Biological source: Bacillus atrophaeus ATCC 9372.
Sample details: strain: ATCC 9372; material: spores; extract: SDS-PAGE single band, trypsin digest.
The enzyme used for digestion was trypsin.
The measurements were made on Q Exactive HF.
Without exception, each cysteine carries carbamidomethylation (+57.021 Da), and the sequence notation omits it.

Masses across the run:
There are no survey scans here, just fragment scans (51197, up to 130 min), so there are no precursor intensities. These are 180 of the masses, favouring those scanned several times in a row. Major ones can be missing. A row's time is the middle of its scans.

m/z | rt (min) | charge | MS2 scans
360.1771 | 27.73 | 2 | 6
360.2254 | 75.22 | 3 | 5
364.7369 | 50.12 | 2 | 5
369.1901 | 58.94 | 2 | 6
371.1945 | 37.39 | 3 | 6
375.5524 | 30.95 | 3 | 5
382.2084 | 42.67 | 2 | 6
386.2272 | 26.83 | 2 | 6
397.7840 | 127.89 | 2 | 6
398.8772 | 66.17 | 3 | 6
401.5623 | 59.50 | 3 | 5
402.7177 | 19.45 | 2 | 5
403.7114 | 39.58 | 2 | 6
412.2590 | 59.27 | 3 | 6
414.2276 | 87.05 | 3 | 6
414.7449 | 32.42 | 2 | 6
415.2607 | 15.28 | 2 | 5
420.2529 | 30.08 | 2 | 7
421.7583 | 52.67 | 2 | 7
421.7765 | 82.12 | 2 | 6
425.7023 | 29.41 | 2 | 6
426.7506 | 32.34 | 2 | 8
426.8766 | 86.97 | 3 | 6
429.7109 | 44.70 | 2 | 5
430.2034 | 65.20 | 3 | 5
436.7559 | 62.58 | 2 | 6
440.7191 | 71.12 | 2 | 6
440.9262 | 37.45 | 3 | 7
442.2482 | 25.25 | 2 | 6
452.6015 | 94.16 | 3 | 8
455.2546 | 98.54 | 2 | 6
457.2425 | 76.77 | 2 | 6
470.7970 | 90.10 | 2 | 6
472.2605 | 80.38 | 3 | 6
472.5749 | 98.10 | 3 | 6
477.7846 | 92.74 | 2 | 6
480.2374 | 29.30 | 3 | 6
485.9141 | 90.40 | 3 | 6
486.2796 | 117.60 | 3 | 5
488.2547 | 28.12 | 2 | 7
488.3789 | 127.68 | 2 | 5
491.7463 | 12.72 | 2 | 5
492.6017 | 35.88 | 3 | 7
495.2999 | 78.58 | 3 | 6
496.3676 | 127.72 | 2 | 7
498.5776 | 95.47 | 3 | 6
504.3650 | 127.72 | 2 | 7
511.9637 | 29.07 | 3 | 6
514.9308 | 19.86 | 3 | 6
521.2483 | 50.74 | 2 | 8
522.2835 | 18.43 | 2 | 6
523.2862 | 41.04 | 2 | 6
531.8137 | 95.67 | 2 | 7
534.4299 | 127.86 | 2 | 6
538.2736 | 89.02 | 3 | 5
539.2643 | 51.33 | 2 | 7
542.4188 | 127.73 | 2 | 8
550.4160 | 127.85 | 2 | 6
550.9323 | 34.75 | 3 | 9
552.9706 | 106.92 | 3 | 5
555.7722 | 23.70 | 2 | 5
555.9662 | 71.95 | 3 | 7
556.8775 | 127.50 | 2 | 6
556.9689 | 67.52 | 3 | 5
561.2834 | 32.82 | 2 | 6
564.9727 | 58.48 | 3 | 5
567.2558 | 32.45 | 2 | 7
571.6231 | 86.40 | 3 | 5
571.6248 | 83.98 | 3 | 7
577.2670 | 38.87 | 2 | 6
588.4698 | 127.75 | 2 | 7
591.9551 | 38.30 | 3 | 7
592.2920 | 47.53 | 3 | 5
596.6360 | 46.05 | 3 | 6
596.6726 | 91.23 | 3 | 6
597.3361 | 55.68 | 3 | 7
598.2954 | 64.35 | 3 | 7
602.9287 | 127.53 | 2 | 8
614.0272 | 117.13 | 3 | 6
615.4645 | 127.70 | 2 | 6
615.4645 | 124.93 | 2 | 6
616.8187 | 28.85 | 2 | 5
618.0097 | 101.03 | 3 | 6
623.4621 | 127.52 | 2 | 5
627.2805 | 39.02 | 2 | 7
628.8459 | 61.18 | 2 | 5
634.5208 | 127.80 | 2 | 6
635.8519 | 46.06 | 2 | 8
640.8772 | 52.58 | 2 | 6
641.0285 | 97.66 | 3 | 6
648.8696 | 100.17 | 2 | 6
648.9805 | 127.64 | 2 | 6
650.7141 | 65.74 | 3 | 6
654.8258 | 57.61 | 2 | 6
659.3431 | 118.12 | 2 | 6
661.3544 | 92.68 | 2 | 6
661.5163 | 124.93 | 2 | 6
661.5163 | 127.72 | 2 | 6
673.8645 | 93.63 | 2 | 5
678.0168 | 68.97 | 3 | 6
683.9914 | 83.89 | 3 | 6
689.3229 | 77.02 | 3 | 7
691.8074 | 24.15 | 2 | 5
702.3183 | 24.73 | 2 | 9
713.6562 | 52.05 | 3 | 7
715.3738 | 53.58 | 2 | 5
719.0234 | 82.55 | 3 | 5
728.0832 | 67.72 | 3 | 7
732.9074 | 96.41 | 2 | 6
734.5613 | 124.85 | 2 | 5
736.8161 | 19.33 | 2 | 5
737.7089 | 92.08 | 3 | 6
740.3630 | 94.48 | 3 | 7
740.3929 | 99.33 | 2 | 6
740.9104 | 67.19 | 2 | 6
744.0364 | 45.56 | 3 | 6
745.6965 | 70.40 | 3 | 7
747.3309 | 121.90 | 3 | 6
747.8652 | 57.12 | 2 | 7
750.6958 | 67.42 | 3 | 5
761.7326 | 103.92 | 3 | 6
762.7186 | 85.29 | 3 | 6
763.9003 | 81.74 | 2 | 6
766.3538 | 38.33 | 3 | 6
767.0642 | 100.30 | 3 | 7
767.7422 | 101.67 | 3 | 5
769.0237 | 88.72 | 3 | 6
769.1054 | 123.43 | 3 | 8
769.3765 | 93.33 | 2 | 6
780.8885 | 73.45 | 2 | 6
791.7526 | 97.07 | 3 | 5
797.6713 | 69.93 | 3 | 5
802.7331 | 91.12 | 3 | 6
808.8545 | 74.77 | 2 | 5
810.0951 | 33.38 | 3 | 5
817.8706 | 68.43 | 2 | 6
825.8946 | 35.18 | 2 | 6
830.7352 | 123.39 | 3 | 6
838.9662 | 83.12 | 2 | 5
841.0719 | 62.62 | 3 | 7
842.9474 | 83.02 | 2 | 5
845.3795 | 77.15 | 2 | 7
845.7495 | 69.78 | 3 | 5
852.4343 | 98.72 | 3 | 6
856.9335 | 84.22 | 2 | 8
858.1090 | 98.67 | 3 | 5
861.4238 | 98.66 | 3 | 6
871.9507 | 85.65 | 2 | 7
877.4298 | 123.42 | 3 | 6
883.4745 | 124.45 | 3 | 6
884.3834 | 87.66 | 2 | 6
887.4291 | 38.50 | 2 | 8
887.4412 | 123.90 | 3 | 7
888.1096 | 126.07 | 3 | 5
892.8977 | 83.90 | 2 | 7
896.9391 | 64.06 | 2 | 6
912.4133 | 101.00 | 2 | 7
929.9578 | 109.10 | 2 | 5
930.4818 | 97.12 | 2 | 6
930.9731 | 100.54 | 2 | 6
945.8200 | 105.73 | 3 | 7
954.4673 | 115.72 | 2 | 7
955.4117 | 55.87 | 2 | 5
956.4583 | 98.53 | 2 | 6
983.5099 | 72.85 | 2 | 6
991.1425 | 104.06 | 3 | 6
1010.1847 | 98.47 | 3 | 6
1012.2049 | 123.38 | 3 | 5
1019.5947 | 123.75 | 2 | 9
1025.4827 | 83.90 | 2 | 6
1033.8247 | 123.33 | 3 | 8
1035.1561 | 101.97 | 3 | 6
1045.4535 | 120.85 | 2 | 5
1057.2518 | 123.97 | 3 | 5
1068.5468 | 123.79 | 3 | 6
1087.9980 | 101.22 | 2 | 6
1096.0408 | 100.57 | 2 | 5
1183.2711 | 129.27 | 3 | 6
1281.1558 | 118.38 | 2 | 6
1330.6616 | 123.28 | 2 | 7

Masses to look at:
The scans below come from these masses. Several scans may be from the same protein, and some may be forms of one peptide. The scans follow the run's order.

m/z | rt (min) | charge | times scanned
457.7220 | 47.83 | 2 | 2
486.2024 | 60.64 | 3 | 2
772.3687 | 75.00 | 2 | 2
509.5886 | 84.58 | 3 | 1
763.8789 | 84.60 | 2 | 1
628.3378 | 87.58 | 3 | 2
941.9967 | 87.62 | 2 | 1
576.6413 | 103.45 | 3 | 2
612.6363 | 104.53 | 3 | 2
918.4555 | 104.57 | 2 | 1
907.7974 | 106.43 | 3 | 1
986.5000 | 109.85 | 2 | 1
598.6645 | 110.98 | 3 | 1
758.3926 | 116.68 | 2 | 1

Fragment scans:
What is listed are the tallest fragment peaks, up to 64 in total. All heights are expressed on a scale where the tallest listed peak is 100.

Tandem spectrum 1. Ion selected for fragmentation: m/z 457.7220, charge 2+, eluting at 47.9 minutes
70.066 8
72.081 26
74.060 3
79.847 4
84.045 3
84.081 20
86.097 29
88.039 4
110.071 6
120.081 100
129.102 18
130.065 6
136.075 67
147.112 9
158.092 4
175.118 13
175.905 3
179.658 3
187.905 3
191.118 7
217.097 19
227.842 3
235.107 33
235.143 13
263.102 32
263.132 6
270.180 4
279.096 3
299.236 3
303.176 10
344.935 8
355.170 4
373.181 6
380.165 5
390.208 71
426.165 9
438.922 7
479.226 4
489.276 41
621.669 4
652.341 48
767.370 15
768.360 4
Fragment assignments: 72.081: imm(V), 88.039: imm(D), 120.081: imm(F), 136.075: imm(Y), 158.092: y1-NH3, 175.118: y1, 235.107: a2, 263.102: b2, 279.096: internal DY, 303.176: y3, 373.181: y4-NH3, 390.208: y4, 426.165: b3, 489.276: y5, 652.341: y6, 767.370: y7
Sequence: FDYVSGAR (99%)
Source protein: GTP-binding protein YqeH (BATR1942_11155, A0ABM5LZ54)

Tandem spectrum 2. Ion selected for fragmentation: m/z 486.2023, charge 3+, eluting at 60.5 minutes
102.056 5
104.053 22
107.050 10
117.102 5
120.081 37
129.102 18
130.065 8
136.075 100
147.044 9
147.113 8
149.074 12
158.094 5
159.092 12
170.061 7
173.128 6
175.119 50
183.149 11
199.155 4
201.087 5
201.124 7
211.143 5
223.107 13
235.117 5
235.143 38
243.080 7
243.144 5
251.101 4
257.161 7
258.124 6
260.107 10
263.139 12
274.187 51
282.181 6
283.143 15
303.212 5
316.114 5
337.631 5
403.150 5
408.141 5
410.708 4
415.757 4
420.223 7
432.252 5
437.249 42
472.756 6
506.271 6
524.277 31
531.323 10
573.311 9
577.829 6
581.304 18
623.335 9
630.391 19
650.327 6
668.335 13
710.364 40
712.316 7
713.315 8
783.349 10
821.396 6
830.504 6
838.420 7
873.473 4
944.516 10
Fragment assignments: -
Sequence: not identified

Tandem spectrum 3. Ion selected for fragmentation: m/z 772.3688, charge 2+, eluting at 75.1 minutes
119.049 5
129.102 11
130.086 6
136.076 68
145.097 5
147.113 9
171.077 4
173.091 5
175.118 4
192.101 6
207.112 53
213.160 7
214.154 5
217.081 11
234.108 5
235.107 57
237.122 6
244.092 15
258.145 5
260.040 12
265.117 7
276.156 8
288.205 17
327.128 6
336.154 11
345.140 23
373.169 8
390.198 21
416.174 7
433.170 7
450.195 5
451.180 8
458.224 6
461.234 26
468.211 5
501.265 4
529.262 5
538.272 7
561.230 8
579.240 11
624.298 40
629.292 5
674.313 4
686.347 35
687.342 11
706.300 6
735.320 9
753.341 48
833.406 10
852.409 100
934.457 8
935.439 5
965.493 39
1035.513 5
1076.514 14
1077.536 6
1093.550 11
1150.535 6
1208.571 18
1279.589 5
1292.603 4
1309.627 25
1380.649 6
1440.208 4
Fragment assignments: 129.102: y1-H2O, 130.086: y1-NH3, 136.076: imm(Y), 145.097: internal AT-CO, 147.113: y1, 173.091: internal AT, 207.112: a2, 213.160: internal IV, 217.081: internal TD, 235.107: b2, 244.092: internal DQ, 258.145: y2-H2O, 276.156: y2, 327.128: internal TDQ-H2O, 336.154: b3, 345.140: internal TDQ, 373.169: y3-NH3, 390.198: y3, 416.174: internal ATDQ, 433.170: b4-H2O, 451.180: b4, 458.224: internal TDQI, 461.234: y4, 538.272: y9-H2O^2, 561.230: b5-H2O, 579.240: b5, 624.298: y5, 674.313: b6-H2O, 753.341: y6, 852.409: y7, 965.493: y8, 1093.550: y9, 1208.571: y10, 1292.603: y11-NH3, 1309.627: y11
Sequence: YATDQIVEYANEK (99%)
Source protein: Adenine phosphoribosyltransferase (apt, A0ABM5LZE5)

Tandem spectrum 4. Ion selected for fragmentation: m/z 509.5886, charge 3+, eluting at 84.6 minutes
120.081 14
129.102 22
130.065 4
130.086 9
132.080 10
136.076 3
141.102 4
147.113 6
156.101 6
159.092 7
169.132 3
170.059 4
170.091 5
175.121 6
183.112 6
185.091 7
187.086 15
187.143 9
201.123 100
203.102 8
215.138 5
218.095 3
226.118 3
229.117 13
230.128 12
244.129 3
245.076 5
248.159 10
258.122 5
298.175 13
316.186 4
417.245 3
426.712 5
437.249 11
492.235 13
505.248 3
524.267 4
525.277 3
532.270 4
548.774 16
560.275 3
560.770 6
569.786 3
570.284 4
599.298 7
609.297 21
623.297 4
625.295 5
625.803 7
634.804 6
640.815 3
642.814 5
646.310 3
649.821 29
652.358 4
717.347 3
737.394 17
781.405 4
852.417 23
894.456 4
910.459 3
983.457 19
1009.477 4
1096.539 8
Fragment assignments: 136.076: imm(Y), 175.121: y1, 185.091: internal TT-H2O, 187.143: internal IT-CO, 201.123: a2, 203.102: internal TT, 215.138: internal IT, 229.117: b2, 244.129: internal DK, 298.175: internal ITT-H2O, 316.186: internal ITT, 426.712: y7^2, 437.249: y3, 492.235: y8^2, 548.774: y9^2, 599.298: y10^2, 609.297: y5, 640.815: y11-H2O^2, 649.821: y11^2, 737.394: y6, 852.417: y7, 983.457: y8, 1096.539: y9
Sequence: DITTLMDKGDVYR (99%)
Source protein: Adenine phosphoribosyltransferase (apt, A0ABM5LZE5)

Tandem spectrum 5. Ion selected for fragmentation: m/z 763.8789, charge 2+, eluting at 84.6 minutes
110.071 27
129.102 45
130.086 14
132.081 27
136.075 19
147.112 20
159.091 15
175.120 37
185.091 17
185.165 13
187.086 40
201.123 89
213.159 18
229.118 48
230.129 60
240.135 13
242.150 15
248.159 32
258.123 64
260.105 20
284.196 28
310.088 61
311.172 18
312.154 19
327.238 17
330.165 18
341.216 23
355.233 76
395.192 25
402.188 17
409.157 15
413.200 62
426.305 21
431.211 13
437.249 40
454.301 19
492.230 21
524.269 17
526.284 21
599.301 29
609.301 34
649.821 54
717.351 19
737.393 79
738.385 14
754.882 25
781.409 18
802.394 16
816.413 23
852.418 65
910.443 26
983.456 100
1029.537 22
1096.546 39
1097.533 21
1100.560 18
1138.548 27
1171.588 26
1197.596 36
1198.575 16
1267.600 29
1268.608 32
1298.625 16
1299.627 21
Same neutral mass as scan 4, at another charge and at about the same time. The peaks in common include scan 4's y5, y6, y7, y8, y8^2, y9, y10^2 and y11^2.
Fragment assignments: 136.075: imm(Y), 175.120: y1, 201.123: a2, 229.118: b2, 312.154: b3-H2O, 330.165: b3, 413.200: b4-H2O, 431.211: b4, 437.249: y3, 492.230: y8^2, 526.284: b5-H2O, 599.301: y10^2, 609.301: y5, 649.821: y11^2, 737.393: y6, 754.882: prec-H2O^2, 852.418: y7, 983.456: y8, 1096.546: y9, 1171.588: b11-H2O, 1197.596: y10, 1298.625: y11, 1299.627: y11 M+1
Sequence: DITTLMDKGDVYR (99%)
Source protein: Adenine phosphoribosyltransferase (apt, A0ABM5LZE5)

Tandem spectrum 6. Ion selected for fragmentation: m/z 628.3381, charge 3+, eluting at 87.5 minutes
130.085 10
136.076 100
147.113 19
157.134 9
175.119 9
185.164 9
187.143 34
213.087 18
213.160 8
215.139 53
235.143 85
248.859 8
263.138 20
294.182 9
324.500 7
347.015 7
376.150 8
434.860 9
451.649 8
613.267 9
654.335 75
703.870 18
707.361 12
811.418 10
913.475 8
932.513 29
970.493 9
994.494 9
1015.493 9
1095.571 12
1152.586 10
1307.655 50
Fragment assignments: 130.085: y1-NH3, 136.076: imm(Y), 147.113: y1, 185.164: internal IV-CO, 187.143: internal TI-CO, 213.087: internal PD, 213.160: internal IV, 215.139: internal TI, 235.143: a2, 263.138: b2, 294.182: y2, 376.150: internal PDY, 654.335: y11^2, 703.870: y12^2, 707.361: y6, 932.513: y8, 1095.571: y9, 1307.655: y11
Sequence: YVTIVPDYPKEGVQFK (99%)
Source protein: Adenine phosphoribosyltransferase (apt, A0ABM5LZE5)

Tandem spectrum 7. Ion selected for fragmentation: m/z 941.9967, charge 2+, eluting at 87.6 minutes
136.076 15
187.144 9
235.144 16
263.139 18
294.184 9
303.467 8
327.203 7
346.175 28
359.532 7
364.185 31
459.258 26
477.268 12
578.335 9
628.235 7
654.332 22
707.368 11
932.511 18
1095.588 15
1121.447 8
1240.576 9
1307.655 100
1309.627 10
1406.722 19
Same neutral mass as scan 6, in a different charge state and at about the same time. Shared peaks include that scan's b2, y2, y6, y8, y9, y11 and y11^2.
Fragment assignments: 136.076: imm(Y), 235.144: a2, 263.139: b2, 294.184: y2, 346.175: b3-H2O, 364.185: b3, 459.258: b4-H2O, 477.268: b4, 578.335: y5, 654.332: y11^2, 707.368: y6, 932.511: y8, 1095.588: y9, 1307.655: y11, 1406.722: y12
Sequence: YVTIVPDYPKEGVQFK (90%)
Source protein: Adenine phosphoribosyltransferase (apt, A0ABM5LZE5)

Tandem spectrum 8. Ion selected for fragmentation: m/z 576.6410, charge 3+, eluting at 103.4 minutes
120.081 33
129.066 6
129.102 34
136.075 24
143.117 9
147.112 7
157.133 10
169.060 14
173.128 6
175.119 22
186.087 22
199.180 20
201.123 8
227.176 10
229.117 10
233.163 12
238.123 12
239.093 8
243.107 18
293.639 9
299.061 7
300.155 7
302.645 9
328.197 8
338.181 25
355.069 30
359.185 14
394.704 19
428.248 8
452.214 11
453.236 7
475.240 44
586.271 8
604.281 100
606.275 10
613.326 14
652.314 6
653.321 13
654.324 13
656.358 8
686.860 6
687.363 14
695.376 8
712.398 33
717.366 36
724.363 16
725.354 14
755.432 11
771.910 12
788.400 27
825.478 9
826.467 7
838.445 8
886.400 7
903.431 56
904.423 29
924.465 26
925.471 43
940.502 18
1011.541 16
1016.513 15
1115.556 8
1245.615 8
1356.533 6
Fragment assignments: 136.075: imm(Y), 169.060: b2-NH3, 175.119: y1, 186.087: b2, 201.123: internal EV-CO, 229.117: internal EV, 238.123: y3^2, 243.107: b3, 293.639: y4-H2O^2, 300.155: internal IDA, 302.645: y4^2, 338.181: y2, 359.185: y5^2, 394.704: y6^2, 428.248: internal GIKE, 452.214: y7^2, 475.240: y3, 586.271: y4-H2O, 604.281: y4, 613.326: b6, 686.860: y11^2, 687.363: b13-NH3^2, 695.376: b7-NH3, 712.398: b7, 717.366: y5, 771.910: y13^2, 788.400: y6, 825.478: b8, 886.400: y7-NH3, 903.431: y7, 940.502: b9, 1011.541: b10, 1016.513: y8
Sequence: GQGIKEVIDAIEHYR (99%)
Source protein: GTP-binding protein YqeH (BATR1942_11155, A0ABM5LZ54)

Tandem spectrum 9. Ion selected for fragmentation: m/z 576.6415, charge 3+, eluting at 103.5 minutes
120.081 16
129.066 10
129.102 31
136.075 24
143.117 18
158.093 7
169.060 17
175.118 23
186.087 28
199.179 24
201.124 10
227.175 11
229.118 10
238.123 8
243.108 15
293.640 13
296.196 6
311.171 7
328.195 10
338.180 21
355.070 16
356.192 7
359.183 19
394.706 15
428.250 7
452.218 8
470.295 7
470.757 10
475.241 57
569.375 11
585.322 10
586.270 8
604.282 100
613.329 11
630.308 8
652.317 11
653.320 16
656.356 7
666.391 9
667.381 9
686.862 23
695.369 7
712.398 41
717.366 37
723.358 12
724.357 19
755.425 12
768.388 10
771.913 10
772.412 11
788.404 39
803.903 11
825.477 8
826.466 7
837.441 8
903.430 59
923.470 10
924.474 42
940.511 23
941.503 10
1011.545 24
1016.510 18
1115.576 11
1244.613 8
Same precursor as scan 8 and at about the same time. The peaks in common include scan 8's y5^2, y6, y6^2, y7, y7^2, y8, y11^2 and y13^2.
Fragment assignments: 136.075: imm(Y), 158.093: a2, 169.060: b2-NH3, 175.118: y1, 186.087: b2, 201.124: internal EV-CO, 229.118: internal EV, 238.123: y3^2, 243.108: b3, 293.640: y4-H2O^2, 328.195: a4, 338.180: y2, 356.192: b4, 359.183: y5^2, 394.706: y6^2, 428.250: internal GIKE, 452.218: y7^2, 470.295: internal IKEV, 470.757: b9^2, 475.241: y3, 586.270: y4-H2O, 604.282: y4, 613.329: b6, 686.862: y11^2, 695.369: b7-NH3, 712.398: b7, 717.366: y5, 768.388: b14-H2O^2, 771.913: y13^2, 772.412: y13^2 M+1, 788.404: y6, 825.477: b8, 903.430: y7, 940.511: b9, 1011.545: b10, 1016.510: y8, 1115.576: y9, 1244.613: y10
Sequence: GQGIKEVIDAIEHYR (99%)
Source protein: GTP-binding protein YqeH (BATR1942_11155, A0ABM5LZ54)

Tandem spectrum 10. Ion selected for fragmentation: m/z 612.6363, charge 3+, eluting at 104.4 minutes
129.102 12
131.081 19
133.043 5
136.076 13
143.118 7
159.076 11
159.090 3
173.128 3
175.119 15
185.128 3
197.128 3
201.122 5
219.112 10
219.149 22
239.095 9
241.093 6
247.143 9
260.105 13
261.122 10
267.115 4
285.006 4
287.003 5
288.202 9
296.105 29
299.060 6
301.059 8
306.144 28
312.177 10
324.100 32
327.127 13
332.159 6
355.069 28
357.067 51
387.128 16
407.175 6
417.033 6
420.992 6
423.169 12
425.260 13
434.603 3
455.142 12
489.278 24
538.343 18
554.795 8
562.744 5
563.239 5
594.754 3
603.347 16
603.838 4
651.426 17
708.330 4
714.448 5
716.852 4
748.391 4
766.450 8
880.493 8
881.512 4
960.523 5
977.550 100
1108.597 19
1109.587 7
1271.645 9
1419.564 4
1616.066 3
Fragment assignments: 131.081: a2, 133.043: imm(C(cam)), 136.076: imm(Y), 159.076: b2, 175.119: y1, 219.112: internal AF, 219.149: internal FV-CO, 247.143: internal FV, 260.105: internal VC, 296.105: internal CY-CO, 306.144: b3, 312.177: y2, 324.100: internal CY, 327.127: internal PND, 407.175: internal FVC, 423.169: internal VCY, 425.260: y3, 455.142: internal CYM, 489.278: y8^2, 538.343: y4, 554.795: y9^2, 651.426: y5, 766.450: y6, 880.493: y7, 960.523: y8-NH3, 977.550: y8, 1108.597: y9, 1271.645: y10
Sequence: SAFVCYMPNDLLIHR (99%)
Source protein: GTP-binding protein YqeH (BATR1942_11155, A0ABM5LZ54)

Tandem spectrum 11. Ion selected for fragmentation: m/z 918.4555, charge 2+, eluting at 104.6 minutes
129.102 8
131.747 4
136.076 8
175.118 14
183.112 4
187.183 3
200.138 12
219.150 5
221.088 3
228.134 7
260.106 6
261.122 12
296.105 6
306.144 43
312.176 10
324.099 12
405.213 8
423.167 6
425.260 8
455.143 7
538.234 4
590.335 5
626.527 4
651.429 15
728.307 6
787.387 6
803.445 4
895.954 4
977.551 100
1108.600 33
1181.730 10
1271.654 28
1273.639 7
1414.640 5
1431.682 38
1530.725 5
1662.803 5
The same neutral mass as scan 10, at another charge and at about the same time. The peaks in common include that scan's b3, y1, y2, y3, y5, y8, y9 and y10.
Fragment assignments: 136.076: imm(Y), 175.118: y1, 260.106: internal VC, 296.105: internal CY-CO, 306.144: b3, 312.176: y2, 324.099: internal CY, 405.213: b4, 423.167: internal VCY, 425.260: y3, 455.143: internal CYM, 651.429: y5, 728.307: b6, 977.551: y8, 1108.600: y9, 1271.654: y10, 1431.682: y11
Sequence: SAFVCYMPNDLLIHR (90%)
Source protein: GTP-binding protein YqeH (BATR1942_11155, A0ABM5LZ54)

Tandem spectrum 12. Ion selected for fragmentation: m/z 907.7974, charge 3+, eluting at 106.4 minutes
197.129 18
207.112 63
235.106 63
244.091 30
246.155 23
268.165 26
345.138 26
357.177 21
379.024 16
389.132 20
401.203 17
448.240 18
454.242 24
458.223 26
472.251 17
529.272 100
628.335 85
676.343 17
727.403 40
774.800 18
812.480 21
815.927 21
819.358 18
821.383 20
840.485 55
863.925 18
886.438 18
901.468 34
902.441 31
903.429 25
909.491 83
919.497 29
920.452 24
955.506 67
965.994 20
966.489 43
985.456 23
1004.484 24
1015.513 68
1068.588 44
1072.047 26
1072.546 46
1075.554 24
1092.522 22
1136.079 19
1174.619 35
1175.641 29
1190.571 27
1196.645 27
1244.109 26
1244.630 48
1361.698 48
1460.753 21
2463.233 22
Fragment assignments: 207.112: a2, 235.106: b2, 244.091: internal DQ, 246.155: y2, 345.138: internal TDQ, 454.242: y4-H2O, 458.223: internal TDQI, 472.251: y4, 529.272: y5, 628.335: y6, 727.403: y7, 840.485: y8, 901.468: y16^2, 902.441: b8-H2O, 920.452: b8, 955.506: y9, 965.994: y17^2, 966.489: y17^2 M+1, 1015.513: y18^2, 1068.588: y10, 1072.047: y19^2, 1072.546: y19^2 M+1, 1136.079: y20^2, 1196.645: y11, 1244.109: y22^2
Sequence: YATDQIVEYANEKQIDLVVGPEAR (99%)
Source protein: Adenine phosphoribosyltransferase (apt, A0ABM5LZE5)

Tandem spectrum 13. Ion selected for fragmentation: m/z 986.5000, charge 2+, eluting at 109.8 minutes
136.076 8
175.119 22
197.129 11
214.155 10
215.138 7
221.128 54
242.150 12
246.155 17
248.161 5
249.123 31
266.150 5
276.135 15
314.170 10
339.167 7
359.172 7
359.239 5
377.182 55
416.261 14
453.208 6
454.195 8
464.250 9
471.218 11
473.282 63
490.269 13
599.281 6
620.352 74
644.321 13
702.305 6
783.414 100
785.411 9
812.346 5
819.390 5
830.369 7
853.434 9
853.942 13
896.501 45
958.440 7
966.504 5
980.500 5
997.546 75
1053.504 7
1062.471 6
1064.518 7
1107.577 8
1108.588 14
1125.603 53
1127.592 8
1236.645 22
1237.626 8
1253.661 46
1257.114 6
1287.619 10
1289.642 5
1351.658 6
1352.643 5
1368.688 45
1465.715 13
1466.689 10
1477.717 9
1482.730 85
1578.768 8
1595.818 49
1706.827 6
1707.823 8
Fragment assignments: 136.076: imm(Y), 175.119: y1, 197.129: internal TL-H2O, 214.155: internal QL-CO, 215.138: internal TL, 221.128: a2, 242.150: internal QL, 246.155: y2, 249.123: b2, 276.135: internal FQ, 359.172: b3-H2O, 359.239: y3, 377.182: b3, 416.261: y4, 471.218: internal QLND, 473.282: y5, 490.269: b4, 620.352: y6, 702.305: b6-NH3, 783.414: y7, 830.369: b7-NH3, 853.434: y15-H2O^2, 853.942: y15-H2O^2 M+1, 896.501: y8, 997.546: y9, 1125.603: y10, 1236.645: y11-NH3, 1253.661: y11, 1351.658: y12-NH3, 1352.643: b11, 1368.688: y12, 1465.715: y13-NH3, 1482.730: y13, 1595.818: y14
Sequence: TFQLNDQQTLYFGGLAR (99%)
Source protein: GTP-binding protein YqeH (BATR1942_11155, A0ABM5LZ54)

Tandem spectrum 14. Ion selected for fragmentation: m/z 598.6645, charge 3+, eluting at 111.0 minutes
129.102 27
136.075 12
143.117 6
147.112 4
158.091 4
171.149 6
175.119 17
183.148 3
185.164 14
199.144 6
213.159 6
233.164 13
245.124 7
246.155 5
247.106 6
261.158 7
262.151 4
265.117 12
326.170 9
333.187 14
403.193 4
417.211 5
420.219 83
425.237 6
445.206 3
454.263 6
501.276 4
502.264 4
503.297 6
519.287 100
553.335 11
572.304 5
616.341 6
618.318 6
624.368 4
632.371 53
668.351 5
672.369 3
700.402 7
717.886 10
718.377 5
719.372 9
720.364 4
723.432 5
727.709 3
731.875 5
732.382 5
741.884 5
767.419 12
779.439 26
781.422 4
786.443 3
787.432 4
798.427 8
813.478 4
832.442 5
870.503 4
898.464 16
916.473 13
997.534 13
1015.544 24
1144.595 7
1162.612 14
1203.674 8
Fragment assignments: 136.075: imm(Y), 158.091: y1-NH3, 175.119: y1, 185.164: internal LV-CO, 213.159: internal LV, 233.164: internal FL-CO, 245.124: y2-NH3, 261.158: internal FL, 262.151: y2, 265.117: a2, 326.170: internal PLD, 333.187: y3, 403.193: y4-NH3, 420.219: y4, 425.237: internal PLDV, 445.206: b4-H2O, 454.263: internal KPLD, 501.276: y5-H2O, 502.264: y5-NH3, 519.287: y5, 572.304: internal PLDVF, 632.371: y6, 779.439: y7, 898.464: b8-H2O, 916.473: b8, 997.534: b9-H2O, 1015.544: b9, 1144.595: b10-H2O, 1162.612: b10, 1203.674: y11
Sequence: EYGLKPLDVFLVSASR (99%)
Source protein: GTP-binding protein YqeH (BATR1942_11155, A0ABM5LZ54)

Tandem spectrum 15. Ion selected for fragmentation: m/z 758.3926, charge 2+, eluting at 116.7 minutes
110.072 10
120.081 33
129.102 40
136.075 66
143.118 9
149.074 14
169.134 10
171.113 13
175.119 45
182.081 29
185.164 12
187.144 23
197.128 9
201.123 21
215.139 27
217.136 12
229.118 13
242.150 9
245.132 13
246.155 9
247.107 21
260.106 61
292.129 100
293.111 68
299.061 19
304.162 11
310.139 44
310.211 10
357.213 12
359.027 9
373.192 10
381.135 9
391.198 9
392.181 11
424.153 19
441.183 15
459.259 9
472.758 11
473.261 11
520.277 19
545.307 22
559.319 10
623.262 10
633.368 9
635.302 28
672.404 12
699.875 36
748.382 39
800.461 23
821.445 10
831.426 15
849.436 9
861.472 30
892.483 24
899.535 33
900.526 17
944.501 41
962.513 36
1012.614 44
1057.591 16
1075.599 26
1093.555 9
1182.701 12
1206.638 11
Fragment assignments: 136.075: imm(Y), 182.081: y1, 201.123: a2, 229.118: b2, 292.129: y2-H2O, 293.111: y2-NH3, 310.139: y2, 357.213: b3, 373.192: internal LMQ, 392.181: internal YDI, 424.153: y3-NH3, 441.183: y3, 459.259: internal LTLM, 472.758: b8-H2O^2, 473.261: b8-H2O^2 M+1, 520.277: b4, 635.302: b5, 748.382: b6, 861.472: b7, 944.501: b8-H2O, 962.513: b8, 1057.591: b9-H2O, 1075.599: b9, 1206.638: b10
Sequence: LDKYDILTLMQY (99%)
Source protein: Adenine phosphoribosyltransferase (apt, A0ABM5LZE5)

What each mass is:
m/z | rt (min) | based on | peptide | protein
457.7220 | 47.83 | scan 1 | FDYVSGAR | GTP-binding protein YqeH (A0ABM5LZ54)
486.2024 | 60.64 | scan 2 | unassigned | -
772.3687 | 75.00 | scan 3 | YATDQIVEYANEK | apt
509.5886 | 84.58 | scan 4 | DITTLMDKGDVYR | apt
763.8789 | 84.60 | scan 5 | DITTLMDKGDVYR | apt
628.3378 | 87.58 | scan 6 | YVTIVPDYPKEGVQFK | apt
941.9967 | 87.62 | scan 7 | YVTIVPDYPKEGVQFK | apt
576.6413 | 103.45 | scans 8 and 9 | GQGIKEVIDAIEHYR | GTP-binding protein YqeH (A0ABM5LZ54)
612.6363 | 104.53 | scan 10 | SAFVCYMPNDLLIHR | GTP-binding protein YqeH (A0ABM5LZ54)
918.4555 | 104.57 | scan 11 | SAFVCYMPNDLLIHR | GTP-binding protein YqeH (A0ABM5LZ54)
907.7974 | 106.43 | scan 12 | YATDQIVEYANEKQIDLVVGPEAR | apt
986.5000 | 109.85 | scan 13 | TFQLNDQQTLYFGGLAR | GTP-binding protein YqeH (A0ABM5LZ54)
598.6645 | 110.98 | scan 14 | EYGLKPLDVFLVSASR | GTP-binding protein YqeH (A0ABM5LZ54)
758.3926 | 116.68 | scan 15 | LDKYDILTLMQY | apt

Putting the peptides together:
- Scans 1, 8, 9, 10, 11, 13 and 14: 5 peptides of GTP-binding protein YqeH (BATR1942_11155, A0ABM5LZ54). These scans cover residues 127-157 and 247-286 of its 366 residues.
- Scans 3, 4, 5, 6, 7, 12 and 15: 5 peptides of Adenine phosphoribosyltransferase (apt, A0ABM5LZE5). These scans cover residues 6-58 and 159-170 of its 170 residues.